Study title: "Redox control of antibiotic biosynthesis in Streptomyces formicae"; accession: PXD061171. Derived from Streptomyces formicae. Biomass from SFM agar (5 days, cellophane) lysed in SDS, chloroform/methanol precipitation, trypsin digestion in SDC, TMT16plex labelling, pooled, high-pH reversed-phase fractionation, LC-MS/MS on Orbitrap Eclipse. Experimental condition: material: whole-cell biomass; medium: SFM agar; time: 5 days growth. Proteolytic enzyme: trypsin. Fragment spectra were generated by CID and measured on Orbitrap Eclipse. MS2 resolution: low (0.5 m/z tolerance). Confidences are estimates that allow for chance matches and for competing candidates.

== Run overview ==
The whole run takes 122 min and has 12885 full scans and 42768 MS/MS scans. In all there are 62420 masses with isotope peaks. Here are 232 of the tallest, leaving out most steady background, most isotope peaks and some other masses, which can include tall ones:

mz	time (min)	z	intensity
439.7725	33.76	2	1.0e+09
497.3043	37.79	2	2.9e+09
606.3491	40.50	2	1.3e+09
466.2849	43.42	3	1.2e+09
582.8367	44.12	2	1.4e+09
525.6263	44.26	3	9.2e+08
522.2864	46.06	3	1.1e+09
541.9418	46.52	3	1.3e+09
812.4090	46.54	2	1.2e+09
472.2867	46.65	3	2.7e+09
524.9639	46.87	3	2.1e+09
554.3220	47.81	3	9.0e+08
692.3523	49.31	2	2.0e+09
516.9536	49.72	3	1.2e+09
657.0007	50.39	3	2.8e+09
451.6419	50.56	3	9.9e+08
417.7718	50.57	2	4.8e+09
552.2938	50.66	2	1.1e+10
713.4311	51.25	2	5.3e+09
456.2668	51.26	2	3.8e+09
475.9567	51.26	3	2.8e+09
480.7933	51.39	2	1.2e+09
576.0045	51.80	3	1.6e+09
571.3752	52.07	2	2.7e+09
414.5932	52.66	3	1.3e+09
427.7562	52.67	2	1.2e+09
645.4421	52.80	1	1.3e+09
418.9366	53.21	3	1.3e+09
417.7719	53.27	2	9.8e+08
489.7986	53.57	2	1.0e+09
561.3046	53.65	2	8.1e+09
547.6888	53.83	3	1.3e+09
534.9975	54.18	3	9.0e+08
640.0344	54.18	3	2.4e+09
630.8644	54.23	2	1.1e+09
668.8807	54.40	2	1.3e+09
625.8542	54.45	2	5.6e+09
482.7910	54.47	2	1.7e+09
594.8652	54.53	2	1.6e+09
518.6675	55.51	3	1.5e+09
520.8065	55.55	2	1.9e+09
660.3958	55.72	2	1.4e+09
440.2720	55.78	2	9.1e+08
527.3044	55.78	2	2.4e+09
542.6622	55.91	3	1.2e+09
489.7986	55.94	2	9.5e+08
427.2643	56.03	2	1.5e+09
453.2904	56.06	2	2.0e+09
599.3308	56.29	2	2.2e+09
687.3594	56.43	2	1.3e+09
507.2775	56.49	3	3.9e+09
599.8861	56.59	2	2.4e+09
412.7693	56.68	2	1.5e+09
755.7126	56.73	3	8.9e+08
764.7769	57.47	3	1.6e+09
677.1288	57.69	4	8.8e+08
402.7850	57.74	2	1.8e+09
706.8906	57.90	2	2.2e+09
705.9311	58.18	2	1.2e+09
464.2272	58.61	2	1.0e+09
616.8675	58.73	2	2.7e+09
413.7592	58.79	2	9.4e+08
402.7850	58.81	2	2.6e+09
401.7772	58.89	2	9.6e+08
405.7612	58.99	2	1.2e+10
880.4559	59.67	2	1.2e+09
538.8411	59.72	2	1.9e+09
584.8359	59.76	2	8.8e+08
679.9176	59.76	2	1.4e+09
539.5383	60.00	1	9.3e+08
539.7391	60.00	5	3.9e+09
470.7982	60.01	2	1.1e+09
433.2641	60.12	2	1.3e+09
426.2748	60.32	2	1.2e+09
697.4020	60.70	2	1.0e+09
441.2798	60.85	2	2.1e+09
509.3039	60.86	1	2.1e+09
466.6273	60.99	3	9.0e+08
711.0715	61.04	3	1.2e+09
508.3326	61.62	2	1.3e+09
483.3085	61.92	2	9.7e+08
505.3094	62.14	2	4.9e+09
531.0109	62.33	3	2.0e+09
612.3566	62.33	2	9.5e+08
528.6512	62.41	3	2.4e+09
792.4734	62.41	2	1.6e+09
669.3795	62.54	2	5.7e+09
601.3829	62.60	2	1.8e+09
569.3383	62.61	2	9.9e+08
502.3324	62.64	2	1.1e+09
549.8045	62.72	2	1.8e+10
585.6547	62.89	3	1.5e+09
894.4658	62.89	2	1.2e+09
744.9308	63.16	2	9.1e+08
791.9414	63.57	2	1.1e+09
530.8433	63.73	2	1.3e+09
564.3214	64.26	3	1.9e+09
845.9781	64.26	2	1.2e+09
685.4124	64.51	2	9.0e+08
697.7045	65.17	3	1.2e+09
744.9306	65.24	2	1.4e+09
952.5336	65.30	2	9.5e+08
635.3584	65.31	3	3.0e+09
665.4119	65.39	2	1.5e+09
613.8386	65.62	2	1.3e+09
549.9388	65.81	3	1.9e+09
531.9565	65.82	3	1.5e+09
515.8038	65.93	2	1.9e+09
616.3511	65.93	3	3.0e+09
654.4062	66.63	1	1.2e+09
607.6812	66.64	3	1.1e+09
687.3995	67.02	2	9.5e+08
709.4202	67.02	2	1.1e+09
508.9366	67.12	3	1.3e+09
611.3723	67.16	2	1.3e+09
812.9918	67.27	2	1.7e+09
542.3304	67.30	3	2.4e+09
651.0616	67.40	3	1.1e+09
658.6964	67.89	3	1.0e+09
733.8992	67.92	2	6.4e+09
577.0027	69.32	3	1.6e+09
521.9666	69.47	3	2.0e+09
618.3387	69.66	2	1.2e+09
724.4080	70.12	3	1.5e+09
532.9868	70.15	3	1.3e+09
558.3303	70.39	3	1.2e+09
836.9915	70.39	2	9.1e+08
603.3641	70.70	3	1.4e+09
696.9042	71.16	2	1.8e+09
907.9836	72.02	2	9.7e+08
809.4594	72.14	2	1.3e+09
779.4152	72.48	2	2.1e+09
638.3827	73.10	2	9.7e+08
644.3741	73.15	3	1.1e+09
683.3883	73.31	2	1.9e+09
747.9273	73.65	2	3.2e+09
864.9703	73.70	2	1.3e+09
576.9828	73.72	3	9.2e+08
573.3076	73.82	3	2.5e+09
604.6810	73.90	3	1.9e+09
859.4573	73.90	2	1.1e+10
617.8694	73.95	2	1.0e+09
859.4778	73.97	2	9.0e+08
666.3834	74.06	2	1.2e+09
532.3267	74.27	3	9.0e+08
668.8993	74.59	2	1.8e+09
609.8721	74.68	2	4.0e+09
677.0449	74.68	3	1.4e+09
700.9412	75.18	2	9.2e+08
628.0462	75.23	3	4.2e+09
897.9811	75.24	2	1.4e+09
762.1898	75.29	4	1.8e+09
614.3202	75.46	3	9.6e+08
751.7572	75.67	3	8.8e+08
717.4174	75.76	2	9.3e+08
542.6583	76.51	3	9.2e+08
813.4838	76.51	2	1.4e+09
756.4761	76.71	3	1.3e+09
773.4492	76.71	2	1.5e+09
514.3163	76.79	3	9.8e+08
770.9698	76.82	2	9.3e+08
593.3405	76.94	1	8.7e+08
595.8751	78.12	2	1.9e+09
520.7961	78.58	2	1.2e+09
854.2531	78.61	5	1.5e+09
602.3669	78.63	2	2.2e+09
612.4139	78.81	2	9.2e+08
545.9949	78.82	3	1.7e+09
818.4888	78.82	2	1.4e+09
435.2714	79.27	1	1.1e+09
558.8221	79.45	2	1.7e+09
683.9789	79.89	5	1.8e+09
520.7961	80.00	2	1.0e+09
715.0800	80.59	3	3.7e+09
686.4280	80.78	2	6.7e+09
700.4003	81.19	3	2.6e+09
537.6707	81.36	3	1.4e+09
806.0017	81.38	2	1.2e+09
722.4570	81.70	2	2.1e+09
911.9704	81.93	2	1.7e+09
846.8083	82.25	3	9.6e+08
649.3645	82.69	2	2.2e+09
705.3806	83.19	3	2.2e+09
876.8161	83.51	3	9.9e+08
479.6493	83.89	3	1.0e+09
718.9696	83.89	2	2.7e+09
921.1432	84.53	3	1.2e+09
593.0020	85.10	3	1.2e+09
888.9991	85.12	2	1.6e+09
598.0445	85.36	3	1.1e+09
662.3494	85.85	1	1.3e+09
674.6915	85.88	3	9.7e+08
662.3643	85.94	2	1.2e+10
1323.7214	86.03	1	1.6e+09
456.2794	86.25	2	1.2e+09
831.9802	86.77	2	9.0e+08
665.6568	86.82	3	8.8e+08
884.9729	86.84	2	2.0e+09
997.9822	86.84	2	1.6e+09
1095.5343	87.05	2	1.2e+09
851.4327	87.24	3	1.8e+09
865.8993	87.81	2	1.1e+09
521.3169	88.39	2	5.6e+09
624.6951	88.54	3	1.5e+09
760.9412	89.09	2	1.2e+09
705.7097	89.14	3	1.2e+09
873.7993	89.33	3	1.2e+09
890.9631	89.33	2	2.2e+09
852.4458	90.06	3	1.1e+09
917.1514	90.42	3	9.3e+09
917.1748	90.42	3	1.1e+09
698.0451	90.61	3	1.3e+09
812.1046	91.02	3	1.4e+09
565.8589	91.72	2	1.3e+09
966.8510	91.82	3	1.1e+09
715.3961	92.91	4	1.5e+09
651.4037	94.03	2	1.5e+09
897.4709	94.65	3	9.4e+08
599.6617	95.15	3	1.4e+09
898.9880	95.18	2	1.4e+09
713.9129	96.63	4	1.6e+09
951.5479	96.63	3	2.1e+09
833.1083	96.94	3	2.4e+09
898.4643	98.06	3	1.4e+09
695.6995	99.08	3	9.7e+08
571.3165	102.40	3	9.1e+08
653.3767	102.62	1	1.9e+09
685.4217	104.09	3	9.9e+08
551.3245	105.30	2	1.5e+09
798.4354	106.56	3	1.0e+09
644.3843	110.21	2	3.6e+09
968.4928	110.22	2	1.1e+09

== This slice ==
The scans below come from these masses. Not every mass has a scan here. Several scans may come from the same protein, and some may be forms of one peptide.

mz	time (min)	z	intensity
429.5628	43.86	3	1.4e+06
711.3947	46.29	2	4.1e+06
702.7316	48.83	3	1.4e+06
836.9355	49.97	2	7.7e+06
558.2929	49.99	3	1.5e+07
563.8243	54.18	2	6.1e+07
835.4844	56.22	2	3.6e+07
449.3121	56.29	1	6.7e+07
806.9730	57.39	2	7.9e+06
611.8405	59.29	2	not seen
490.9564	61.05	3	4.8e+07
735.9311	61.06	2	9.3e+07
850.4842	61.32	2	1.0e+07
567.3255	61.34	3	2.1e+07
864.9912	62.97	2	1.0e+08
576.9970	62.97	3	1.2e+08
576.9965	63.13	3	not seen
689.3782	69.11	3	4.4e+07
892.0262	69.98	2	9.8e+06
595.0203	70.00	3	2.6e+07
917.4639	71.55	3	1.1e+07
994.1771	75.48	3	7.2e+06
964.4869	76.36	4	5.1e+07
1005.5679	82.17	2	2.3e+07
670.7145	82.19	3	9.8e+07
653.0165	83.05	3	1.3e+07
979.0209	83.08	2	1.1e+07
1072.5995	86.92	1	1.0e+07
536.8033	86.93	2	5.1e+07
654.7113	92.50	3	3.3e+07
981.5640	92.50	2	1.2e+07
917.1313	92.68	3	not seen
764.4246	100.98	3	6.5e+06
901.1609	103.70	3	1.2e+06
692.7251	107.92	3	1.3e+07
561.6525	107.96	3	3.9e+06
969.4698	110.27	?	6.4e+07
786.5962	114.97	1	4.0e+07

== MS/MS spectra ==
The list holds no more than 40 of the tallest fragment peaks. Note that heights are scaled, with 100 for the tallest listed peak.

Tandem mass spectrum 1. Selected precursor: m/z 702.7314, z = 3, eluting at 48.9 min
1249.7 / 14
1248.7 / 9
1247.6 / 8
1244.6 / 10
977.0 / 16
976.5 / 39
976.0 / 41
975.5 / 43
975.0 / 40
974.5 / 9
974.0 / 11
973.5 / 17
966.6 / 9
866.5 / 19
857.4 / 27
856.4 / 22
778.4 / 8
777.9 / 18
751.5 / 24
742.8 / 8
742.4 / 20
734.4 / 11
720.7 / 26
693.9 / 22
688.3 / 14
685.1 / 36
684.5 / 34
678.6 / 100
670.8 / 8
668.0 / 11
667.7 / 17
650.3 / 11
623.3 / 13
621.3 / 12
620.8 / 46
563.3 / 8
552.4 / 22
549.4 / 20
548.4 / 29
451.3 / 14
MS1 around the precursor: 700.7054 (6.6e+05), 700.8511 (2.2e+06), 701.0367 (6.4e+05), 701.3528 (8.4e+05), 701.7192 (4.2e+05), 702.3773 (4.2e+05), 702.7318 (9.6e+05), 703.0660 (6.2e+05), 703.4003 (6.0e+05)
Fragment assignments: y1 +K[+304.2071] = 451.3 | y2 +T = 552.4 | y3 +A = 623.3 | y4 +Q = 751.5 | y5 +D = 866.5 | b9²⁺ = 563.3 | b10²⁺ +D = 620.8 | b11²⁺ +D = 678.6 | b12²⁺ +Q = 742.4 | b13²⁺ +A = 777.9
Likeliest peptide: [+304.2071]-GRPAGTPALDDQATK[+304.2071]
Conf.: 90%
Source protein: Alkaline phosphatase (KY5_4199c, A0A291QCJ4)

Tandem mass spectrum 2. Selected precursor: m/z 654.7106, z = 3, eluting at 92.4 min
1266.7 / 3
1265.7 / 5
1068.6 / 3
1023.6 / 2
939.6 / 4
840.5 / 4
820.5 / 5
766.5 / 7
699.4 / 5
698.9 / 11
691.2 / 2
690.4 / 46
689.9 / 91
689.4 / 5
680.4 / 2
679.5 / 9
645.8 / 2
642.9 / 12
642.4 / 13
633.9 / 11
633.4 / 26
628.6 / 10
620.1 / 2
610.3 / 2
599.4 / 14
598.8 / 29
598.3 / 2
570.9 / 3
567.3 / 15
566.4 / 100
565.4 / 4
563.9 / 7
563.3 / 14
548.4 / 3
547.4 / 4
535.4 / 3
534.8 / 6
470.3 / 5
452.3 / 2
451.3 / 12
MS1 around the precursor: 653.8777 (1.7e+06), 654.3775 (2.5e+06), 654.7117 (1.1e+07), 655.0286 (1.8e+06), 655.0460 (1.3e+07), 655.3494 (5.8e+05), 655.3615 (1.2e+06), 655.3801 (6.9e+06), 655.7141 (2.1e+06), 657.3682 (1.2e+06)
Fragment assignments: y1 +K[+304.2071] = 451.3 | y2 +D = 566.4 | y3 +I = 679.5 | y4 +S = 766.5 | y7 +EGA = 1023.6 | b1 +[+304.2071]-F = 452.3 | b2 +F = 599.4 | b4 +LQ = 840.5 | b5 +V = 939.6 | b6 +E = 1068.6 | b6²⁺ = 534.8 | b7²⁺ +G = 563.3 | b8²⁺ +A = 598.8 | b9²⁺ +S = 642.4 | b10²⁺ +I = 698.9 | y5-NH3 = 820.5 | b9-H2O = 1265.7 | b9-H2O²⁺ = 633.4 | b10-H2O²⁺ = 689.9 | y2 13C = 567.3 | y3 13C = 680.4
Likeliest peptide: [+304.2071]-FFLQVEGASIDK[+304.2071]
Conf.: 99%
Source protein: Alkaline phosphatase (KY5_4199c, A0A291QCJ4)

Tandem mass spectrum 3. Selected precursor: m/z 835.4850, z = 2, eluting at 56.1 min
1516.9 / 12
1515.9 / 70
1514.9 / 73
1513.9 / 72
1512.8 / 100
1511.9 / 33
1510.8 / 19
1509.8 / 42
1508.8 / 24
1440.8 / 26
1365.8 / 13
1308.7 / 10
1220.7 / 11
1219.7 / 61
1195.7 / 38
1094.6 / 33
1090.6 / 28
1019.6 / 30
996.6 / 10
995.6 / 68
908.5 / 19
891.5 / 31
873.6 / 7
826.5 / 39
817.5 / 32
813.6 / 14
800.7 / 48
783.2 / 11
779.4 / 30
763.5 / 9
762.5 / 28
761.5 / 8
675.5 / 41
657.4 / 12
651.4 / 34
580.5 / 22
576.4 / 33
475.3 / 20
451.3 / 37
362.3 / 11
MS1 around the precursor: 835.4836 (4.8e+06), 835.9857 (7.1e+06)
Fragment assignments: y1 +K[+304.2071] = 451.3 | y2 +E = 580.5 | y3 +A = 651.4 | y4 +Q = 779.4 | y5 +E = 908.5 | y6 +S = 995.6 | y7 +V = 1094.6 | y8 +T = 1195.7 | y9 +L = 1308.7 | b1 +[+304.2071]-G = 362.3 | b2 +L = 475.3 | b3 +T = 576.4 | b4 +V = 675.5 | b5 +S = 762.5 | b6 +E = 891.5 | b7 +Q = 1019.6 | b8 +A = 1090.6 | b9 +E = 1219.7 | y4-H2O = 761.5 | b4-H2O = 657.4 | b6-H2O = 873.6 | precursor-H2O²⁺ = 826.5 | b5 13C = 763.5 | y6 13C = 996.6 | b9 13C = 1220.7
Likeliest peptide: [+304.2071]-GLTVSEQAEK[+304.2071]
Conf.: 99%
Source protein: Alkaline phosphatase (KY5_4199c, A0A291QCJ4)

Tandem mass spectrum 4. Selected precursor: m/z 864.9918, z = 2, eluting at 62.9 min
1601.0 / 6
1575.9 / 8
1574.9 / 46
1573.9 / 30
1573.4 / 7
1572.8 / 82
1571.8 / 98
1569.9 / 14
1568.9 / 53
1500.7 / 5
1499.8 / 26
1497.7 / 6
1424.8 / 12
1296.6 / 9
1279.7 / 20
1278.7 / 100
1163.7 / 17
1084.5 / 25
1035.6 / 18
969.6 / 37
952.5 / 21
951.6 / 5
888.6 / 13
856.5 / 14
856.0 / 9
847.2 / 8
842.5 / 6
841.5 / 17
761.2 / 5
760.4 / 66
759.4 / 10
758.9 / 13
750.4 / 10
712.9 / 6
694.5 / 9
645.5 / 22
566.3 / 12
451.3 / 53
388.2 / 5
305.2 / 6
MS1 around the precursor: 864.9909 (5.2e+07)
Fragment assignments: y1 +K[+304.2071] = 451.3 | y2 +D = 566.3 | y3 +Q = 694.5 | y4 +F = 841.5 | y5 +Q = 969.6 | y6 +D = 1084.5 | y7²⁺ +K[+304.2071] = 758.9 | b3 +[+42.0106]-GIK[+304.2071] = 645.5 | b4 +D = 760.4 | b5 +Q = 888.6 | b6 +F = 1035.6 | b7 +Q = 1163.7 | b8 +D = 1278.7 | y5-H2O = 951.6 | y5-NH3 = 952.5 | y7-NH3 = 1499.8 | precursor-H2O²⁺ = 856.0 | y4 13C = 842.5 | b8 13C = 1279.7 | y7-NH3 13C = 1500.7
Likeliest peptide: [+42.0106]-GIK[+304.2071]DQFQDK[+304.2071]
Conf.: 99%
Source protein: CsbD-like domain-containing protein (KY5_3369, A0A291QA62)

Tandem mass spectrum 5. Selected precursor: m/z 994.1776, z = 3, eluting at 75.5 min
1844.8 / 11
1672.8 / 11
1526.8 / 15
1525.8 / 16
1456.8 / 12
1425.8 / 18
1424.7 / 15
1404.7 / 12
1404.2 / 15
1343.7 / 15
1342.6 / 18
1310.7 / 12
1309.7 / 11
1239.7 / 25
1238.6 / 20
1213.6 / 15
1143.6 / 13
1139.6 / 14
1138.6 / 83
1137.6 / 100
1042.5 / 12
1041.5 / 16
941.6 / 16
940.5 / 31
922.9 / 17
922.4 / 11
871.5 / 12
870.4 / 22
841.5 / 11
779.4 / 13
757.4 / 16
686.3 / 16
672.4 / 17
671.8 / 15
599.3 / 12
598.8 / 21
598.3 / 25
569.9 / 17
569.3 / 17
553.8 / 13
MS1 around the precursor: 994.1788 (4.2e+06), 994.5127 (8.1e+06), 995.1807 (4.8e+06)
Fragment assignments: y5 = 599.3 | y6 +S = 686.3 | y7 +A = 757.4 | y8 +L = 870.4 | y11 +PAV = 1137.6 | y11²⁺ = 569.3 | y12 +T = 1238.6 | y13 +A = 1309.7 | y14 +D = 1424.7 | y15 +T = 1525.8 | b6 = 841.5 | b7 +V = 940.5 | b8 +T = 1041.5 | b10 +TA = 1213.6 | b11 +E = 1342.6 | b11²⁺ = 671.8 | b16²⁺ = 922.9 | b26²⁺ = 1404.2 | y8 13C = 871.5 | b7 13C = 941.6 | b8 13C = 1042.5 | y11 13C = 1138.6 | b11 13C = 1343.7 | y15 13C = 1526.8
Likeliest peptide: [+304.2071]-GYATGSVTTAELTDATPAVLASHATDR
Conf.: 99%
Source protein: Alkaline phosphatase (KY5_4199c, A0A291QCJ4)

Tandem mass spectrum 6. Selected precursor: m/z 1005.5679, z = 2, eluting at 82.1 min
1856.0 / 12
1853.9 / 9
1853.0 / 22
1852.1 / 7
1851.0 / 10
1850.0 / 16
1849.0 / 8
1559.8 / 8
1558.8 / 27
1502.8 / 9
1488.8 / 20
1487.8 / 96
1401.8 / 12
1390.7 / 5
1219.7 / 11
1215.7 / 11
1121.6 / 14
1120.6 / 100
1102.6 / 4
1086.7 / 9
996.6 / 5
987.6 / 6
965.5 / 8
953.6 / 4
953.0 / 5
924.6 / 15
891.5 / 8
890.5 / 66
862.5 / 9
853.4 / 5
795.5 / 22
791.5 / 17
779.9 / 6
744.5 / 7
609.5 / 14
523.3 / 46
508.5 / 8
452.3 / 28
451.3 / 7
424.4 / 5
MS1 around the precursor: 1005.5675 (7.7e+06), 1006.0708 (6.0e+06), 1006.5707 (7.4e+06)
Fragment assignments: y1 +K[+304.2071] = 451.3 | y2 +G = 508.5 | y3 +T = 609.5 | y4 +W = 795.5 | y5 +E = 924.6 | y7 +PV = 1120.6 | y8 +V = 1219.7 | y10 +GN = 1390.7 | y11 +P = 1487.8 | y11²⁺ = 744.5 | y12 +A = 1558.8 | y12²⁺ = 779.9 | b1 +[+304.2071]-F = 452.3 | b2 +A = 523.3 | b5 +PGN = 791.5 | b6 +V = 890.5 | b7 +P = 987.6 | b8 +V = 1086.7 | b9 +E = 1215.7 | b10 +W = 1401.8 | b11 +T = 1502.8 | y7-H2O = 1102.6 | a1 = 424.4 | a6 = 862.5 | precursor-H2O²⁺ = 996.6 | b6 13C = 891.5 | y7 13C = 1121.6 | y11 13C = 1488.8
Likeliest peptide: [+304.2071]-FAPGNVPVEWTGK[+304.2071]
Conf.: 99%
Source protein: Alkaline phosphatase (KY5_4199c, A0A291QCJ4)

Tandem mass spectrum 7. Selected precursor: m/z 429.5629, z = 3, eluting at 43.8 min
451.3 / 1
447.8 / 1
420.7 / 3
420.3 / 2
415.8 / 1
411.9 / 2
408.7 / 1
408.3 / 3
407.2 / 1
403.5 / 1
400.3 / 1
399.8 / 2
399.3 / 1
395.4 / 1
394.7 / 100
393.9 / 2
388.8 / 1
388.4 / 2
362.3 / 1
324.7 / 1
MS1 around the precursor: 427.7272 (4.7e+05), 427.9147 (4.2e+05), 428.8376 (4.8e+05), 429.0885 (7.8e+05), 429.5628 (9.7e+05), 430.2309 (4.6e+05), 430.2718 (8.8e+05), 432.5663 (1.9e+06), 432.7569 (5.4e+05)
Fragment assignments: none
Likeliest peptide: none found

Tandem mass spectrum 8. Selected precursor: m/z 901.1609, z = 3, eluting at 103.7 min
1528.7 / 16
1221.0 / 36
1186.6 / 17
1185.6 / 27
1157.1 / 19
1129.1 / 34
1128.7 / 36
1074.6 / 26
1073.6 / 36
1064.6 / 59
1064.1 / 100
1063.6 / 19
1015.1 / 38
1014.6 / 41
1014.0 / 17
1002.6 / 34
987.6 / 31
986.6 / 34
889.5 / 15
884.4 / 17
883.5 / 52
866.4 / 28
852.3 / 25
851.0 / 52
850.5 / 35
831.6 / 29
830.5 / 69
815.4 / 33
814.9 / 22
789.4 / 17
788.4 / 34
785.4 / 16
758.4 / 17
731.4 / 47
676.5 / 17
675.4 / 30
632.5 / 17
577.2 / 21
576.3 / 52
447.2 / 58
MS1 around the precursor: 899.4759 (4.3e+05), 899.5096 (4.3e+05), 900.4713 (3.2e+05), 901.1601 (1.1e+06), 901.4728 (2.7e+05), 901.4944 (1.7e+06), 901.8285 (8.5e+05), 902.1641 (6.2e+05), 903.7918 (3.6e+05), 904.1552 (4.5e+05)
Fragment assignments: y5 = 447.2 | y6 +E = 576.3 | y7 +V = 675.4 | y8 +L = 788.4 | y10 +VD = 1002.6 | y11 +A = 1073.6 | b3 +[+304.2071]-DVL = 632.5 | b4 +V = 731.4 | b5 +V = 830.5 | b7 +GV = 986.6 | b13²⁺ = 758.4 | b14²⁺ +I = 815.4 | b15²⁺ +A = 851.0 | b18²⁺ +VDL = 1014.0 | b19²⁺ +V = 1064.1 | b21²⁺ +EG = 1157.1 | b22²⁺ +G = 1185.6 | b23²⁺ +A = 1221.0 | y6 13C = 577.2 | y7 13C = 676.5 | y8 13C = 789.4 | b5 13C = 831.6 | y11 13C = 1074.6
Likeliest peptide: [+304.2071]-DVLVVGVGNTGAEIAVDLVEGGASR
Conf.: 90%
Source protein: Putative monooxygenase (KY5_3534, A0A291QA95)

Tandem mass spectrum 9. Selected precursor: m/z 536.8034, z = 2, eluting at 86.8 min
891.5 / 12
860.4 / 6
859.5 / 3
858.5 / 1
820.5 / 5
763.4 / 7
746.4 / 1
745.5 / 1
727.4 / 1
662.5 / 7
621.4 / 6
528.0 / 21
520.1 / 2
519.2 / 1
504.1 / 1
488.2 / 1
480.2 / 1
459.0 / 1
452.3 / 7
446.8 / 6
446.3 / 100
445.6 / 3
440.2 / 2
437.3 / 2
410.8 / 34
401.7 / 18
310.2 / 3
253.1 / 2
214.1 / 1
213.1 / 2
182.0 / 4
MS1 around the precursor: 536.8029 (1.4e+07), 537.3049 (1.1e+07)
Fragment assignments: y1 +Y = 182.0 | y2 +A = 253.1 | y3 +G = 310.2 | y6 +PLT = 621.4 | b1 +[+304.2071]-F = 452.3 | b3 +PL = 662.5 | b4 +T = 763.4 | b5 +G = 820.5 | b6 +A = 891.5 | precursor-H2O²⁺ = 528.0
Likeliest peptide: [+304.2071]-FPLTGAY
Conf.: 99%
Source protein: Alkaline phosphatase (KY5_4199c, A0A291QCJ4)

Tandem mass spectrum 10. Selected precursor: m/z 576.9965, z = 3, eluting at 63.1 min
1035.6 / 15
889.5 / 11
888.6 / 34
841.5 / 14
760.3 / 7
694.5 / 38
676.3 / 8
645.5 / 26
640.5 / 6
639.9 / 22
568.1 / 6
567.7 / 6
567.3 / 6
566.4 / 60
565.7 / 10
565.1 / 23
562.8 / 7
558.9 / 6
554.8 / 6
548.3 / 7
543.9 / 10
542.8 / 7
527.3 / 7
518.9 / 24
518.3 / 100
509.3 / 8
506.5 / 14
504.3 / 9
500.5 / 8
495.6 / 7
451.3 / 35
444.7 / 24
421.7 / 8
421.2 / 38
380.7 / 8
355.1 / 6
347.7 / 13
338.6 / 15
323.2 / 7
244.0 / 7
The same neutral mass as scan 4, at another charge and at about the same time. The peaks in common include that scan's b3, b5, b6, y1, y2, y3 and y4.
Fragment assignments: y1 +K[+304.2071] = 451.3 | y2 +D = 566.4 | y3 +Q = 694.5 | y3²⁺ = 347.7 | y4 +F = 841.5 | y4²⁺ = 421.2 | y6²⁺ +DQ = 542.8 | y7³⁺ +K[+304.2071] = 506.5 | b3 +[+42.0106]-GIK[+304.2071] = 645.5 | b3²⁺ = 323.2 | b4²⁺ +D = 380.7 | b5 +Q = 888.6 | b5²⁺ = 444.7 | b6 +F = 1035.6 | b6²⁺ = 518.3 | b8²⁺ +QD = 639.9 | b6-H2O²⁺ = 509.3 | y2 13C = 567.3 | b5 13C = 889.5
Likeliest peptide: [+42.0106]-GIK[+304.2071]DQFQDK[+304.2071]
Conf.: 99%
Source protein: CsbD-like domain-containing protein (KY5_3369, A0A291QA62)

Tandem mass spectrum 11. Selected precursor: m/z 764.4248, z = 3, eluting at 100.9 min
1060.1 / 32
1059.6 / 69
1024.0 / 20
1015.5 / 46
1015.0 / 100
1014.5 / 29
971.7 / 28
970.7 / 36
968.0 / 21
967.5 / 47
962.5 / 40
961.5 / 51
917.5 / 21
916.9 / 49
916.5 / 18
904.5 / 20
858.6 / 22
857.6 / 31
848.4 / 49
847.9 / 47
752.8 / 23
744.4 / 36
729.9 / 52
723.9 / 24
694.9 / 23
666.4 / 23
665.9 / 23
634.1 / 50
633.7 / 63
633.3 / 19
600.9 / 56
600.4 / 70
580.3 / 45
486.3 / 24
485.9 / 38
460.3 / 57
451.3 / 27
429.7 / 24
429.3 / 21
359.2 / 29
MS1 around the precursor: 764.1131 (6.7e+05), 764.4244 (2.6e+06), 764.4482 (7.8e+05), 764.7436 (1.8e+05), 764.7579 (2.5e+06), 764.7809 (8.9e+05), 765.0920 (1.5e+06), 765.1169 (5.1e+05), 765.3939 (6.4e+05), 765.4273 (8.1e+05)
Fragment assignments: y3 +LAR = 359.2 | y4 +T = 460.3 | y8 = 904.5 | y9 +G = 961.5 | y12²⁺ +DGM = 633.3 | b4 = 744.4 | b5 +L = 857.6 | b5²⁺ = 429.3 | b6 +I = 970.7 | b9²⁺ +GDG = 600.4 | b10²⁺ +M = 665.9 | b11²⁺ +G = 694.9 | b15²⁺ = 916.9 | b16²⁺ +T = 967.5 | b17²⁺ +L = 1024.0 | b18²⁺ +A = 1059.6 | b17-H2O²⁺ = 1014.5 | b5 13C = 858.6 | y9 13C = 962.5 | b6 13C = 971.7
Likeliest peptide: [+304.2071]-NVILLIGDGMGDSEITLAR
Conf.: 90%
Source protein: Alkaline phosphatase (KY5_4199c, A0A291QCJ4)

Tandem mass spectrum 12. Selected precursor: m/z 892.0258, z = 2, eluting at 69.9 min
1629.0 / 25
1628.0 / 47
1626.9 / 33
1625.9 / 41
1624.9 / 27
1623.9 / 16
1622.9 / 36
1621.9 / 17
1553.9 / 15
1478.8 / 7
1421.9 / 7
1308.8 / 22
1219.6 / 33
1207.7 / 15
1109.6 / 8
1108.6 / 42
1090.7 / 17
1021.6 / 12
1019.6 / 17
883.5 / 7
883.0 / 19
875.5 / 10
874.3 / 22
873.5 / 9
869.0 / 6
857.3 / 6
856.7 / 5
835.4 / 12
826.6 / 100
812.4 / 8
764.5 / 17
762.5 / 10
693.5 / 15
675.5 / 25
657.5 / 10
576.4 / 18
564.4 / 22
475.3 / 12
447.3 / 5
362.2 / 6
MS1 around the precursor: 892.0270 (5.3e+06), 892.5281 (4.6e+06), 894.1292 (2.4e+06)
Compared with scan 3, the neutral mass is about 113.08 Da heavier. Recurring here: that scan's b1, b2, b3, b4, b5, b7, b8 and b9. Moved by the same mass: scan 3's y1 to 564.4 (y2 here), y2 to 693.5 (y3 here), y3 to 764.5 (y4 here), y5 to 1021.6 (y6 here), y6 to 1108.6 (y7 here).
Fragment assignments: y2 +K[+304.2071]L = 564.4 | y3 +E = 693.5 | y4 +A = 764.5 | y6 +EQ = 1021.6 | y7 +S = 1108.6 | y8 +V = 1207.7 | y9 +T = 1308.8 | y10 +L = 1421.9 | b1 +[+304.2071]-G = 362.2 | b2 +L = 475.3 | b3 +T = 576.4 | b4 +V = 675.5 | b5 +S = 762.5 | b7 +EQ = 1019.6 | b8 +A = 1090.7 | b9 +E = 1219.6 | b10²⁺ +K[+304.2071] = 826.6 | b4-H2O = 657.5 | b6-H2O = 873.5 | a2 = 447.3 | precursor-H2O²⁺ = 883.0 | y7 13C = 1109.6
Likeliest peptide: [+304.2071]-GLTVSEQAEK[+304.2071]L
Conf.: 99%
Source protein: Alkaline phosphatase (KY5_4199c, A0A291QCJ4)

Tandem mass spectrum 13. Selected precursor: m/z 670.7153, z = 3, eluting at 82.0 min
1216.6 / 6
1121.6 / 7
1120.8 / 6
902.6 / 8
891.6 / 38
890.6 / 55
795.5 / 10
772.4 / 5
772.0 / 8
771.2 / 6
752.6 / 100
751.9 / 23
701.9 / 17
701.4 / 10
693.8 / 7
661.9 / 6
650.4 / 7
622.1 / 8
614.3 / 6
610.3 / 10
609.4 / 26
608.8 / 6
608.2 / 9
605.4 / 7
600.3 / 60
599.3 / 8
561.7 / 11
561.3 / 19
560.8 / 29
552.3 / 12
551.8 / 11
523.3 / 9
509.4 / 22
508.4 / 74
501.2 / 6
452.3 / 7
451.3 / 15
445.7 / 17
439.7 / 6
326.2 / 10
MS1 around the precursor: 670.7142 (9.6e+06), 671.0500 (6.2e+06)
The same neutral mass as scan 6, at another charge and at about the same time. The peaks in common include that scan's b1, b2, b6, y1, y2, y3, y4 and y7.
Fragment assignments: y1 +K[+304.2071] = 451.3 | y2 +G = 508.4 | y3 +T = 609.4 | y4 +W = 795.5 | y7 +PVE = 1120.8 | y7²⁺ = 560.8 | b1 +[+304.2071]-F = 452.3 | b2 +A = 523.3 | b6 = 890.6 | b6²⁺ = 445.7 | b9²⁺ +PVE = 608.2 | b10²⁺ +W = 701.9 | b11²⁺ +T = 751.9 | y7-H2O²⁺ = 551.8 | b9-H2O²⁺ = 599.3 | y2 13C = 509.4 | b6 13C = 891.6
Likeliest peptide: [+304.2071]-FAPGNVPVEWTGK[+304.2071]
Conf.: 99%
Source protein: Alkaline phosphatase (KY5_4199c, A0A291QCJ4)

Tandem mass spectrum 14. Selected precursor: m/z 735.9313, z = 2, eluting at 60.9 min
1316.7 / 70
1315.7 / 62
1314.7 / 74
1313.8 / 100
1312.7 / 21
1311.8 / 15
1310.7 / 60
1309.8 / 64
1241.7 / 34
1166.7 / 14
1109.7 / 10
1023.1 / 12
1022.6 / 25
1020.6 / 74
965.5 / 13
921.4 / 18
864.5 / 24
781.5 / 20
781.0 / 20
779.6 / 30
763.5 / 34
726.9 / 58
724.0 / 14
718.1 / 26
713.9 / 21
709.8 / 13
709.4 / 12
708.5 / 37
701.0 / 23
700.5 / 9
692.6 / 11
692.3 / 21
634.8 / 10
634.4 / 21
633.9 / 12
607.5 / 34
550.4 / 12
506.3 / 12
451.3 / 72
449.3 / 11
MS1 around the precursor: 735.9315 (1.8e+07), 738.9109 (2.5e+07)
Fragment assignments: y1 +K[+304.2071] = 451.3 | y2 +V = 550.4 | y3 +G = 607.5 | y4 +T = 708.5 | y5 +A = 779.6 | y6 +W = 965.5 | y7 +G = 1022.6 | y8 +S = 1109.7 | b2 +[+304.2071]-GS = 449.3 | b3 +G = 506.3 | b4 +W = 692.3 | b5 +A = 763.5 | b6 +T = 864.5 | b7 +G = 921.4 | b8 +V = 1020.6 | precursor-H2O²⁺ = 726.9 | y4 13C = 709.4
Likeliest peptide: [+304.2071]-GSGWATGVK[+304.2071]
Conf.: 99%
Source protein: Alkaline phosphatase (KY5_4199c, A0A291QCJ4)

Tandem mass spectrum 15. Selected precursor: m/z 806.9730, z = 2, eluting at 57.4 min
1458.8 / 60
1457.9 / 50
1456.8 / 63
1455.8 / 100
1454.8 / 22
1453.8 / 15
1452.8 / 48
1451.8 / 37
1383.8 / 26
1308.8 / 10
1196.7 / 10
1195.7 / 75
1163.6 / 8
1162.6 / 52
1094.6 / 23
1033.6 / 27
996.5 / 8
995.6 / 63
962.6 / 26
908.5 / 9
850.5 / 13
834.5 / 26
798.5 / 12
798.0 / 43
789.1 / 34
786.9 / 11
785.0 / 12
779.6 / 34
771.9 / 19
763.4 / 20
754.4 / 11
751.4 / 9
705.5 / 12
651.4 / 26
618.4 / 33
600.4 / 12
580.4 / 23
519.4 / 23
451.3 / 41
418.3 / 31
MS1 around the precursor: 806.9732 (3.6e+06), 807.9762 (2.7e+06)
Relative to scan 3, the neutral mass is about 57.02 Da lighter. The peaks in common include that scan's y1, y2, y3, y4, y5, y6, y7 and y8. Shifted by that mass: that scan's b2 to 418.3 (b1 here), b3 to 519.4 (b2 here), b4 to 618.4 (b3 here), b5 to 705.5 (b4 here), b6 to 834.5 (b5 here).
Fragment assignments: y1 +K[+304.2071] = 451.3 | y2 +E = 580.4 | y3 +A = 651.4 | y4 +Q = 779.6 | y5 +E = 908.5 | y6 +S = 995.6 | y7 +V = 1094.6 | y8 +T = 1195.7 | b1 +[+304.2071]-L = 418.3 | b2 +T = 519.4 | b3 +V = 618.4 | b4 +S = 705.5 | b5 +E = 834.5 | b6 +Q = 962.6 | b7 +A = 1033.6 | b8 +E = 1162.6 | b3-H2O = 600.4 | precursor-H2O²⁺ = 798.0 | y6 13C = 996.5 | b8 13C = 1163.6 | y8 13C = 1196.7
Likeliest peptide: [+304.2071]-LTVSEQAEK[+304.2071]
Conf.: 99%
Source protein: Alkaline phosphatase (KY5_4199c, A0A291QCJ4)

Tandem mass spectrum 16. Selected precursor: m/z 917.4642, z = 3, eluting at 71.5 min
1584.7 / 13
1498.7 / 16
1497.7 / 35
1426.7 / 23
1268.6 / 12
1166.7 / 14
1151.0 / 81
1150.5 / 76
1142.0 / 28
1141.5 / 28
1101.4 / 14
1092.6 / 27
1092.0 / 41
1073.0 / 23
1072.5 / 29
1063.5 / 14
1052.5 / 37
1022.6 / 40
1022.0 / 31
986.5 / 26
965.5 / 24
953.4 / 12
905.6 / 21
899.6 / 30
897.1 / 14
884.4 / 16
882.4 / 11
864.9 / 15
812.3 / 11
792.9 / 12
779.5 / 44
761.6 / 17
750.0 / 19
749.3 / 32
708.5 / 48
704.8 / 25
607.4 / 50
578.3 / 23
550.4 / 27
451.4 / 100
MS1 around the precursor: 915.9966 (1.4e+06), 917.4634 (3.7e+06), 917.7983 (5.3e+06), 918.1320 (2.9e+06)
Compared with scan 14, the neutral mass is about 1279.52 Da heavier. Shared peaks include scan 14's y1, y2, y3, y4, y5, y6 and y7.
Fragment assignments: y1 +K[+304.2071] = 451.4 | y2 +V = 550.4 | y3 +G = 607.4 | y4 +T = 708.5 | y5 +A = 779.5 | y6 +W = 965.5 | y7 +G = 1022.6 | y9 +GS = 1166.7 | y16²⁺ = 899.6 | b3 +[+304.2071]-DGT = 578.3 | b6 +PDY = 953.4 | b7 +V = 1052.5 | b9 +TD = 1268.6 | b11 +SA = 1426.7 | b12 +A = 1497.7 | b12²⁺ = 749.3 | b13 +S = 1584.7 | b13²⁺ = 792.9 | b15²⁺ +GS = 864.9 | b17²⁺ +GW = 986.5 | b18²⁺ +A = 1022.0 | b19²⁺ +T = 1072.5 | b20²⁺ +G = 1101.4 | b21²⁺ +V = 1150.5 | y5-H2O = 761.6 | b11-H2O²⁺ = 704.8 | b14-H2O²⁺ = 812.3 | b16-H2O²⁺ = 884.4 | b19-H2O²⁺ = 1063.5 | b20-H2O²⁺ = 1092.0 | b21-H2O²⁺ = 1141.5 | b12 13C = 1498.7
Likeliest peptide: [+304.2071]-DGTPDYVTDSAASGSGWATGVK[+304.2071]
Conf.: 99%
Source protein: Alkaline phosphatase (KY5_4199c, A0A291QCJ4)

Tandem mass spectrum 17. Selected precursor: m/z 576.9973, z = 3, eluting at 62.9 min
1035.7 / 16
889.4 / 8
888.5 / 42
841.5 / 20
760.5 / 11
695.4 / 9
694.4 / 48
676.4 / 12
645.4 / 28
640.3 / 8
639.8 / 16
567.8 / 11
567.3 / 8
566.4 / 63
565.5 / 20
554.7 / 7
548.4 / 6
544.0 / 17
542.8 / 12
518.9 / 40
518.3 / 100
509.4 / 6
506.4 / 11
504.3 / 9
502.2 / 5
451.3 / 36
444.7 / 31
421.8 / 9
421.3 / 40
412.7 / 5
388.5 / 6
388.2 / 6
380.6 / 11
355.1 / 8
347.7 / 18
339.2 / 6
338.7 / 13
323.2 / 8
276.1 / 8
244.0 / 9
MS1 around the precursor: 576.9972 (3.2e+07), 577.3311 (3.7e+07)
The same neutral mass as scan 4, in a different charge state and at about the same time. The peaks in common include that scan's b3, b4, b5, b6, y1, y2, y3 and y4.
Fragment assignments: y1 +K[+304.2071] = 451.3 | y2 +D = 566.4 | y3 +Q = 694.4 | y3²⁺ = 347.7 | y4 +F = 841.5 | y4²⁺ = 421.3 | y6²⁺ +DQ = 542.8 | y7³⁺ +K[+304.2071] = 506.4 | y8³⁺ +I = 544.0 | b3 +[+42.0106]-GIK[+304.2071] = 645.4 | b3²⁺ = 323.2 | b4 +D = 760.5 | b4²⁺ = 380.6 | b5 +Q = 888.5 | b5²⁺ = 444.7 | b6 +F = 1035.7 | b6²⁺ = 518.3 | b8²⁺ +QD = 639.8 | y2-H2O = 548.4 | y3-H2O = 676.4 | b6-H2O²⁺ = 509.4 | y2 13C = 567.3 | y3 13C = 695.4 | b5 13C = 889.4
Likeliest peptide: [+42.0106]-GIK[+304.2071]DQFQDK[+304.2071]
Conf.: 99%
Source protein: CsbD-like domain-containing protein (KY5_3369, A0A291QA62)

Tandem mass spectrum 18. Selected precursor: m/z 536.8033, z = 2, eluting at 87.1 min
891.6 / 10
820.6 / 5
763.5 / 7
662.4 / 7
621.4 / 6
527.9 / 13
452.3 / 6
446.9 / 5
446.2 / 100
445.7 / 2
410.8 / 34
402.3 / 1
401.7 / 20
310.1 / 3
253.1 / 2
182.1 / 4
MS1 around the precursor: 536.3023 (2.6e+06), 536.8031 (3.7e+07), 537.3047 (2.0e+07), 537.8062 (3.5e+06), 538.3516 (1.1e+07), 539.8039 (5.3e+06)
The same precursor as scan 9 and at about the same time. Recurring here: scan 9's b3, b4, b5, b6, y1, y2, y3 and y6.
Fragment assignments: y1 +Y = 182.1 | y2 +A = 253.1 | y3 +G = 310.1 | y6 +PLT = 621.4 | b1 +[+304.2071]-F = 452.3 | b3 +PL = 662.4 | b4 +T = 763.5 | b5 +G = 820.6 | b6 +A = 891.6 | precursor-H2O²⁺ = 527.9
Likeliest peptide: [+304.2071]-FPLTGAY
Conf.: 99%
Source protein: Alkaline phosphatase (KY5_4199c, A0A291QCJ4)

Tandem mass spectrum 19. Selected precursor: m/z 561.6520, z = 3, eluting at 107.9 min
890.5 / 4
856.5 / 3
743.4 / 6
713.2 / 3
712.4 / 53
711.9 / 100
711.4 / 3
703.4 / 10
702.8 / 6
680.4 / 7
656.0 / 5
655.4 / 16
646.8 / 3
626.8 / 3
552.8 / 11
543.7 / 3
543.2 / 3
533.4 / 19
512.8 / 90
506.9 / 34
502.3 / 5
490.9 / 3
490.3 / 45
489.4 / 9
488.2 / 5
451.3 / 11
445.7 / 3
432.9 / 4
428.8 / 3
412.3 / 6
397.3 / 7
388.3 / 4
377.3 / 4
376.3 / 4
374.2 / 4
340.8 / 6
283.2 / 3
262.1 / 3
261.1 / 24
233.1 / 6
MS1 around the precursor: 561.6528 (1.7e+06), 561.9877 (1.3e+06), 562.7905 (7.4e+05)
Fragment assignments: none
Likeliest peptide: no confident match

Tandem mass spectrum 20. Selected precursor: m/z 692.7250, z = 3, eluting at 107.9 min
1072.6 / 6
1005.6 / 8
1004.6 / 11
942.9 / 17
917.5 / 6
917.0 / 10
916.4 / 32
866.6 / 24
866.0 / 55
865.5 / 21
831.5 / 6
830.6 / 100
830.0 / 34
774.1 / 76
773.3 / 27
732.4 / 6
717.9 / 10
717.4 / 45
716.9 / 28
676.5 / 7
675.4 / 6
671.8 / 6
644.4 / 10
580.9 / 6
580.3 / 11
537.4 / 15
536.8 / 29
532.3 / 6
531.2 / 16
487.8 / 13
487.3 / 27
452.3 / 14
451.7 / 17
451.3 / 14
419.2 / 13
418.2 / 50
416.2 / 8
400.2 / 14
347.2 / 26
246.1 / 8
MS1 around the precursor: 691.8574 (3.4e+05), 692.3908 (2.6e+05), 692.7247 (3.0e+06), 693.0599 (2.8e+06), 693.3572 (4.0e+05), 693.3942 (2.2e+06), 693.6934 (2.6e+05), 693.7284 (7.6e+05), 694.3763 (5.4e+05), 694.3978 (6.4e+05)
Fragment assignments: y7 = 774.1 | y11²⁺ = 531.2 | b5 = 773.3 | b6 +G = 830.6 | b7²⁺ or y9-NH3²⁺ = 451.3 | b18-NH3²⁺ or b18-H2O²⁺ = 942.9
Likeliest peptide: [+304.2071]-ARAVAGADAASGTSALARR
Conf.: 55%
Source protein: Malonyl CoA-acyl carrier protein transacylase (KY5_7823, A0A291QM90), if the peptide is right

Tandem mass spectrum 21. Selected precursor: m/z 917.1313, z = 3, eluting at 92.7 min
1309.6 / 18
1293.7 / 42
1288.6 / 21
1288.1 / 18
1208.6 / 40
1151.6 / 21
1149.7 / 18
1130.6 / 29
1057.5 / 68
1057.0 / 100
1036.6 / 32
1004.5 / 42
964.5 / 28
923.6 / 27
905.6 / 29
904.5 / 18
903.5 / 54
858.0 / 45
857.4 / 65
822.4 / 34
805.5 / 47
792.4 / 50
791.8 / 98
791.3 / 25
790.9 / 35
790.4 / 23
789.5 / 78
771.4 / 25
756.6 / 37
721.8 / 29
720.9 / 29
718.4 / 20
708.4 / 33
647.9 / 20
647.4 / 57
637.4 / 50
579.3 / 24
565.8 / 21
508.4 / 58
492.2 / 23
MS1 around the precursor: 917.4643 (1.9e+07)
Fragment assignments: y4 = 492.2 | y5 +S = 579.3 | y7 +PI = 789.5 | y8 +N = 903.5 | y9 +T = 1004.5 | y10 +F = 1151.6 | y11 +G = 1208.6 | y12 +T = 1309.6 | b4 = 718.4 | b5 +S = 805.5 | b8 +PDL = 1130.6 | b8²⁺ = 565.8 | b9 +Y = 1293.7 | b21²⁺ = 1288.6 | b11²⁺ or y7-H2O = 771.4 | y7 13C = 790.4 | y8 13C = 904.5
Likeliest peptide: [+304.2071]-TSPQSPDLYFTGFTNPISGM[+15.9949]LR
Conf.: 99%
Source protein: Putative monooxygenase (KY5_3534, A0A291QA95)

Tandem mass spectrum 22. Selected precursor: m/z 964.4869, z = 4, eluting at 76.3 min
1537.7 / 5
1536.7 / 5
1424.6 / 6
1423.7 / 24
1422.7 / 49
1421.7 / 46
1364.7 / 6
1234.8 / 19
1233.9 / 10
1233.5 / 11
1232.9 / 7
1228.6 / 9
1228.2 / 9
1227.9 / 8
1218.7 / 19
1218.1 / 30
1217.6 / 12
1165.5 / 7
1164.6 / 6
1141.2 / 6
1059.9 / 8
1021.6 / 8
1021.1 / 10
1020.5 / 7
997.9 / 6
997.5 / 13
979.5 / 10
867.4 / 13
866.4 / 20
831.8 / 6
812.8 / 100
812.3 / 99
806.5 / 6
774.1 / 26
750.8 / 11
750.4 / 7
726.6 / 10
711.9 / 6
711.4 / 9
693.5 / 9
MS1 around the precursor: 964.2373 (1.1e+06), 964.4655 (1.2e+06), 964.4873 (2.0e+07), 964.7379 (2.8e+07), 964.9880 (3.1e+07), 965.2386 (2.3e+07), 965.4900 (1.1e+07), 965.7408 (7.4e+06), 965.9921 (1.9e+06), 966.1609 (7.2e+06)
Fragment assignments: y8 = 866.4 | y9 +I = 979.5 | y11 +GQ = 1164.6 | y13 +PC[+57.0215] = 1421.7 | y13²⁺ = 711.4 | y14 +D = 1536.7 | b3 +[+304.2071]-FLQ = 693.5 | b10 = 1364.7 | b13²⁺ +K[+304.2071]QD = 1020.5 | b15³⁺ +HA = 750.4 | b16³⁺ +A = 774.1 | b17²⁺ +D = 1218.1 | b17³⁺ = 812.3 | b22³⁺ = 997.5 | b29³⁺ = 1227.9 | y8 13C = 867.4 | y13 13C = 1422.7 | y14 13C = 1537.7
Likeliest peptide: [+304.2071]-FLQVEGASIDK[+304.2071]QDHAADPC[+57.0215]GQIGETAAFDR
Conf.: 90%
Source protein: Alkaline phosphatase (KY5_4199c, A0A291QCJ4)

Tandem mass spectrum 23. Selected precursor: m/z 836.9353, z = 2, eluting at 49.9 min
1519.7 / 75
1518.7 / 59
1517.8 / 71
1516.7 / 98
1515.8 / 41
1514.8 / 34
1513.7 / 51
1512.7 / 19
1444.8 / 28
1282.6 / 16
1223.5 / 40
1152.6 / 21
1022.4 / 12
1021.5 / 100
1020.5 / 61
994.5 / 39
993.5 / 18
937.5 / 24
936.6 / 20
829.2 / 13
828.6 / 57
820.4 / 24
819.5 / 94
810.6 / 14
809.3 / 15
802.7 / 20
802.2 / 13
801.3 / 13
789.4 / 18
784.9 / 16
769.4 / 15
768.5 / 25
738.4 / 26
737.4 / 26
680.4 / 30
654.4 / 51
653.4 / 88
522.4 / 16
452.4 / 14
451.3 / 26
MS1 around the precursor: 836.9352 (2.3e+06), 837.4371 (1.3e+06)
Fragment assignments: y1 +K[+304.2071] = 451.3 | y2 +A = 522.4 | y3 +M = 653.4 | y4 +D = 768.5 | y6 +PA = 936.6 | y7 +G = 993.5 | b3 +[+304.2071]-SC[+57.0215]Q = 680.4 | b4 +G = 737.4 | b7 +PAD = 1020.5 | y4 13C = 769.4
Likeliest peptide: [+304.2071]-SC[+57.0215]QGPADMAK[+304.2071]
Conf.: 99%
Source protein: Alkaline phosphatase (KY5_4199c, A0A291QCJ4)

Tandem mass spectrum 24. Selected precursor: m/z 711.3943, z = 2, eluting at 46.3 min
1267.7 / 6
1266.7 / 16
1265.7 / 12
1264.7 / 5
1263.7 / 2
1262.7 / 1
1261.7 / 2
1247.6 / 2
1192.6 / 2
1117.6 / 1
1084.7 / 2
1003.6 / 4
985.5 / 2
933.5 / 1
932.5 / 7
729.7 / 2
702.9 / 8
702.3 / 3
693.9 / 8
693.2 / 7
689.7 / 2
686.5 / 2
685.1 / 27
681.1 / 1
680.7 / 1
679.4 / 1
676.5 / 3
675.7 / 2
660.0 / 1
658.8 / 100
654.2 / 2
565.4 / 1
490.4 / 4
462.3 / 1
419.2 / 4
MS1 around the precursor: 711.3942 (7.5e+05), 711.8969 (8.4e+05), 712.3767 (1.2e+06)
Fragment assignments: y9 = 932.5 | y10 +A = 1003.6 | b9 = 1084.7 | a2 = 462.3 | y9 13C = 933.5
Likeliest peptide: [+304.2071]-NAPVNGGAVYR
Conf.: 90%
Source protein: Pigment protein (KY5_8117, A0A291QNQ0)

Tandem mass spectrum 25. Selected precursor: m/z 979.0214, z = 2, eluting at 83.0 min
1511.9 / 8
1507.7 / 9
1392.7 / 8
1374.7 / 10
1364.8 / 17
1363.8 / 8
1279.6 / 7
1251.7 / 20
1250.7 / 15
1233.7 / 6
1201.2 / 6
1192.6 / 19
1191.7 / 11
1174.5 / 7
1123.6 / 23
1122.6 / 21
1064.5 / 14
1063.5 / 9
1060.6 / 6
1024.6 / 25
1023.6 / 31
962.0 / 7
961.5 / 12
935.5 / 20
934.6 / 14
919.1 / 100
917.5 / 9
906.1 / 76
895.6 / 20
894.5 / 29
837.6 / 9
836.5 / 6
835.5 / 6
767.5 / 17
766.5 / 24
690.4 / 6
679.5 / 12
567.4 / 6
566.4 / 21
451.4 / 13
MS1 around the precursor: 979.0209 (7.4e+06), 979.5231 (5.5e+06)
Against scan 2, this peptide measures about 5.08 Da lighter. Shared peaks include that scan's y1, y2, y3, y4 and y7. Shifted by that mass: that scan's b4 to 835.5 (b8 here), b5 to 934.6 (b9 here), b6 to 1063.5 (b10 here).
Fragment assignments: y1 +K[+304.2071] = 451.4 | y2 +D = 566.4 | y3 +I = 679.5 | y4 +S = 766.5 | y5 +A = 837.6 | y6 +G = 894.5 | y7 +E = 1023.6 | y8 +V = 1122.6 | y9 +Q = 1250.7 | y10 +L = 1363.8 | b8 = 835.5 | b9 +V = 934.6 | b10 +E = 1063.5 | b12 +GA = 1191.7 | y9-NH3 = 1233.7 | b7-NH3 = 690.4 | b9-NH3 = 917.5 | b12-NH3 = 1174.5 | b14-NH3 = 1374.7 | y2 13C = 567.4 | y6 13C = 895.6 | y7 13C = 1024.6
Likeliest peptide: GGQGFFLQVEGASIDK[+304.2071]
Conf.: 99%
Source protein: Alkaline phosphatase (KY5_4199c, A0A291QCJ4)

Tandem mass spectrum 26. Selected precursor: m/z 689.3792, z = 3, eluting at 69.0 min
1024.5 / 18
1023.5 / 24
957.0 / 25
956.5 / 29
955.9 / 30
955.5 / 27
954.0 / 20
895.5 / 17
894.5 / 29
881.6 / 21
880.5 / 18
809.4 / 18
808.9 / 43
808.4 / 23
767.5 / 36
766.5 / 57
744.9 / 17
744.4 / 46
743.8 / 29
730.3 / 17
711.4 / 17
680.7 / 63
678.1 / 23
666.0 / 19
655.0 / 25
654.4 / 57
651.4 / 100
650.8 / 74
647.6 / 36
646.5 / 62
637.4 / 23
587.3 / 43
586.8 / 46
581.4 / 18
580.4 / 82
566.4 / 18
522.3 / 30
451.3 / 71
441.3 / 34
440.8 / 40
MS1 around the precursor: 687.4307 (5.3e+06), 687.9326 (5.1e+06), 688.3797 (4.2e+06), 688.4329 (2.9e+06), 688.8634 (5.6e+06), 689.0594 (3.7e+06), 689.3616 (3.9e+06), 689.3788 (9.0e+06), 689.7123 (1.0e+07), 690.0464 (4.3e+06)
Fragment assignments: y1 +K[+304.2071] = 451.3 | y2 +E = 580.4 | y3 +W = 766.5 | y4 +Q = 894.5 | y5 +E = 1023.5 | b3 +[+304.2071]-EVL = 646.5 | b5 +PH = 880.5 | b5²⁺ = 440.8 | b6²⁺ +Y = 522.3 | b7²⁺ +E = 586.8 | b8²⁺ +Q = 650.8 | b9²⁺ +W = 744.4 | b10²⁺ +E = 808.9 | y2 13C = 581.4 | y4 13C = 895.5 | y5 13C = 1024.5
Likeliest peptide: [+304.2071]-EVLPHYEQWEK[+304.2071]
Conf.: 99%
Source protein: Acyl-[acyl-carrier-protein] dehydrogenase MbtN (KY5_7096, A0A291QKW5)

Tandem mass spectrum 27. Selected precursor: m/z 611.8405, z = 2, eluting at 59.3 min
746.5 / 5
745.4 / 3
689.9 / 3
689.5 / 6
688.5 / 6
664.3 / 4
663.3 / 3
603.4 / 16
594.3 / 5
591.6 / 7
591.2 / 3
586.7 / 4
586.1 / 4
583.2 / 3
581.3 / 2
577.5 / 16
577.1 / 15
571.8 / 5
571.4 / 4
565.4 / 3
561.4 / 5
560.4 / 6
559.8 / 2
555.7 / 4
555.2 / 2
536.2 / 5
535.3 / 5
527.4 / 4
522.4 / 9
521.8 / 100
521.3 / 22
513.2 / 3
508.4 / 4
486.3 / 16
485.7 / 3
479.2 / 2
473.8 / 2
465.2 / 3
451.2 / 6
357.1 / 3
Fragment assignments: y5 = 535.3 | y6 +Q = 663.3 | b3 +[+304.2071]-IAA = 560.4 | b4 +Q = 688.5 | b5 +G = 745.4
Likeliest peptide: [+304.2071]-IAAQGPQAY
Conf.: 60%
Source protein: Alkaline phosphatase (KY5_4199c, A0A291QCJ4), if the peptide is right

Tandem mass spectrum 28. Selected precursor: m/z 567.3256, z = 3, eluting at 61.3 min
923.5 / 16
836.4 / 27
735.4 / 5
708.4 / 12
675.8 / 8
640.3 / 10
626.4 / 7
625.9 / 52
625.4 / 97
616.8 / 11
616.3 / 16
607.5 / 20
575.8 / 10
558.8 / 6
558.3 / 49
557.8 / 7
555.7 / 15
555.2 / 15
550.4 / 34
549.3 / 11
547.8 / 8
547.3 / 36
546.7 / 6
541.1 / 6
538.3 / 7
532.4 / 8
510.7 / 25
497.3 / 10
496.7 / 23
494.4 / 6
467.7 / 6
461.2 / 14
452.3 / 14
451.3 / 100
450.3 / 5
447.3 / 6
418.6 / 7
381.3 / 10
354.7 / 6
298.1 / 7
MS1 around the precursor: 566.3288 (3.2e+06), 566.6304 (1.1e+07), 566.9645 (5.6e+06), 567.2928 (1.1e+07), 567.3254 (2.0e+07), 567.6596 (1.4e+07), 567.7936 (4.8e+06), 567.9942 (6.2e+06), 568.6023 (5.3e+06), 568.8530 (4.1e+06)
Compared with scan 14, the neutral mass is about 229.11 Da heavier. Shared peaks include scan 14's y1, y2, y3 and y4. Moved by the same mass: that scan's b3 to 735.4 (b6 here).
Fragment assignments: y1 +K[+304.2071] = 451.3 | y2 +V = 550.4 | y3 +G = 607.5 | y4 +T = 708.4 | y4²⁺ = 354.7 | y8²⁺ = 555.7 | b2 +[+304.2071]-AA = 447.3 | b6 = 735.4 | b7²⁺ +W = 461.2 | b8²⁺ +A = 496.7 | b9²⁺ +T = 547.3 | b10²⁺ +G = 575.8 | b11²⁺ +V = 625.4 | y2-H2O = 532.4 | b9-H2O²⁺ = 538.3 | b11-H2O²⁺ = 616.3 | y1 13C = 452.3
Likeliest peptide: [+304.2071]-AASGSGWATGVK[+304.2071]
Conf.: 99%
Source protein: Alkaline phosphatase (KY5_4199c, A0A291QCJ4)

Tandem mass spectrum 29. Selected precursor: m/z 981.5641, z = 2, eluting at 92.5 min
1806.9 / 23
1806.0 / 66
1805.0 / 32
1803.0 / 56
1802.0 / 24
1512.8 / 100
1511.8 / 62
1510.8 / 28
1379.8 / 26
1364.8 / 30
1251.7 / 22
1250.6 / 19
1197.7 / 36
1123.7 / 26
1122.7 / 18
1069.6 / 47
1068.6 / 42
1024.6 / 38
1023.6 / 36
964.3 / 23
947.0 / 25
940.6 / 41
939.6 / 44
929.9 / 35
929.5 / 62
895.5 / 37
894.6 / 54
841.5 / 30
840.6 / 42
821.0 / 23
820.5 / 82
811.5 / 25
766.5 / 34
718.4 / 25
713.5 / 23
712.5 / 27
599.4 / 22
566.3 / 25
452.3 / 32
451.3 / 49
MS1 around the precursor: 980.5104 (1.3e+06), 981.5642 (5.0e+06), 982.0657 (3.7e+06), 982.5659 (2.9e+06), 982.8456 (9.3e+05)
Same neutral mass as scan 2, at another charge and at about the same time. The peaks in common include that scan's b2, b4, b5, b6, y1, y2, y4 and y7.
Fragment assignments: y1 +K[+304.2071] = 451.3 | y2 +D = 566.3 | y4 +SI = 766.5 | y6 +GA = 894.6 | y7 +E = 1023.6 | y8 +V = 1122.7 | y9 +Q = 1250.6 | y11 +FL = 1510.8 | b2 +[+304.2071]-FF = 599.4 | b3 +L = 712.5 | b4 +Q = 840.6 | b5 +V = 939.6 | b6 +E = 1068.6 | b11 = 1511.8 | y5-NH3 = 820.5 | b10-NH3 = 1379.8 | y6 13C = 895.5
Likeliest peptide: [+304.2071]-FFLQVEGASIDK[+304.2071]
Conf.: 99%
Source protein: Alkaline phosphatase (KY5_4199c, A0A291QCJ4)

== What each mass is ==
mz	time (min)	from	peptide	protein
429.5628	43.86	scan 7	unlabelled	-
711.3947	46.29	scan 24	[+304.2071]-NAPVNGGAVYR	Pigment protein (A0A291QNQ0)
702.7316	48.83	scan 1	[+304.2071]-GRPAGTPALDDQATK[+304.2071]	Alkaline phosphatase (A0A291QCJ4)
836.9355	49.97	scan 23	[+304.2071]-SC[+57.0215]QGPADMAK[+304.2071]	Alkaline phosphatase (A0A291QCJ4)
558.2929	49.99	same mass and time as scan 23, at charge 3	[+304.2071]-SC[+57.0215]QGPADMAK[+304.2071]	Alkaline phosphatase (A0A291QCJ4)
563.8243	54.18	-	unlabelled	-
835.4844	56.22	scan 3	[+304.2071]-GLTVSEQAEK[+304.2071]	Alkaline phosphatase (A0A291QCJ4)
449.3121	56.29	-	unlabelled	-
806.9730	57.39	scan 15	[+304.2071]-LTVSEQAEK[+304.2071]	Alkaline phosphatase (A0A291QCJ4)
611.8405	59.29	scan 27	[+304.2071]-IAAQGPQAY (uncertain)	Alkaline phosphatase (A0A291QCJ4), if the peptide is right
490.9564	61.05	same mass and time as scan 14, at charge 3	[+304.2071]-GSGWATGVK[+304.2071]	Alkaline phosphatase (A0A291QCJ4)
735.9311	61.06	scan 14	[+304.2071]-GSGWATGVK[+304.2071]	Alkaline phosphatase (A0A291QCJ4)
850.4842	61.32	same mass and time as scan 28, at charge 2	[+304.2071]-AASGSGWATGVK[+304.2071]	Alkaline phosphatase (A0A291QCJ4)
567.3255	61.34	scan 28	[+304.2071]-AASGSGWATGVK[+304.2071]	Alkaline phosphatase (A0A291QCJ4)
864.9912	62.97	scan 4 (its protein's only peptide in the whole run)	[+42.0106]-GIK[+304.2071]DQFQDK[+304.2071]	CsbD-like domain-containing protein (A0A291QA62) (rests on one peptide)
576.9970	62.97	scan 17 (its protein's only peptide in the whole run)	[+42.0106]-GIK[+304.2071]DQFQDK[+304.2071]	CsbD-like domain-containing protein (A0A291QA62) (rests on one peptide)
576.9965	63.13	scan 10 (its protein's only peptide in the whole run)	[+42.0106]-GIK[+304.2071]DQFQDK[+304.2071]	CsbD-like domain-containing protein (A0A291QA62) (rests on one peptide)
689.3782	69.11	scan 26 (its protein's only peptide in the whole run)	[+304.2071]-EVLPHYEQWEK[+304.2071]	Acyl-[acyl-carrier-protein] dehydrogenase MbtN (A0A291QKW5) (rests on one peptide)
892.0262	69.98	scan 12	[+304.2071]-GLTVSEQAEK[+304.2071]L	Alkaline phosphatase (A0A291QCJ4)
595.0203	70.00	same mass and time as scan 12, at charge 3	[+304.2071]-GLTVSEQAEK[+304.2071]L	Alkaline phosphatase (A0A291QCJ4)
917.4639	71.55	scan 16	[+304.2071]-DGTPDYVTDSAASGSGWATGVK[+304.2071]	Alkaline phosphatase (A0A291QCJ4)
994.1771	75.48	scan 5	[+304.2071]-GYATGSVTTAELTDATPAVLASHATDR	Alkaline phosphatase (A0A291QCJ4)
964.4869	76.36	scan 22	[+304.2071]-FLQVEGASIDK[+304.2071]QDHAADPC[+57.0215]GQIGETAAFDR	Alkaline phosphatase (A0A291QCJ4)
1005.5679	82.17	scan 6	[+304.2071]-FAPGNVPVEWTGK[+304.2071]	Alkaline phosphatase (A0A291QCJ4)
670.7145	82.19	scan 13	[+304.2071]-FAPGNVPVEWTGK[+304.2071]	Alkaline phosphatase (A0A291QCJ4)
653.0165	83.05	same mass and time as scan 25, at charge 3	GGQGFFLQVEGASIDK[+304.2071]	Alkaline phosphatase (A0A291QCJ4)
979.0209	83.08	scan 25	GGQGFFLQVEGASIDK[+304.2071]	Alkaline phosphatase (A0A291QCJ4)
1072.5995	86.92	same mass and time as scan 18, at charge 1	[+304.2071]-FPLTGAY	Alkaline phosphatase (A0A291QCJ4)
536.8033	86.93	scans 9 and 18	[+304.2071]-FPLTGAY	Alkaline phosphatase (A0A291QCJ4)
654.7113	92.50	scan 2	[+304.2071]-FFLQVEGASIDK[+304.2071]	Alkaline phosphatase (A0A291QCJ4)
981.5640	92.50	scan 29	[+304.2071]-FFLQVEGASIDK[+304.2071]	Alkaline phosphatase (A0A291QCJ4)
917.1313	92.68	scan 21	[+304.2071]-TSPQSPDLYFTGFTNPISGM[+15.9949]LR	Putative monooxygenase (A0A291QA95)
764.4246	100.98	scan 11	[+304.2071]-NVILLIGDGMGDSEITLAR	Alkaline phosphatase (A0A291QCJ4)
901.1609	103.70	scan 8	[+304.2071]-DVLVVGVGNTGAEIAVDLVEGGASR	Putative monooxygenase (A0A291QA95)
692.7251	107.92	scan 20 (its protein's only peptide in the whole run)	[+304.2071]-ARAVAGADAASGTSALARR (uncertain)	Malonyl CoA-acyl carrier protein transacylase (A0A291QM90), if the peptide is right (rests on one peptide)
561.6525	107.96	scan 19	unlabelled	-
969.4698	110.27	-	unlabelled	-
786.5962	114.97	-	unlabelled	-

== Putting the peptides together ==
- Scans 1, 2, 3, 5, 6, 9, 11, 12, 13, 14, 15, 16, 18, 22, 23, 25, 28 and 29: 15 peptides of Alkaline phosphatase (KY5_4199c, A0A291QCJ4). These scans cover residues 53-71, 86-92, 100-121, 148-184, 229-239, 266-278, 296-310 and 324-358 of its 461 residues. Scan 27 may belong here too.
- Scans 8 and 21: 2 peptides of Putative monooxygenase (KY5_3534, A0A291QA95). These scans cover residues 177-201 and 349-370 of its 389 residues.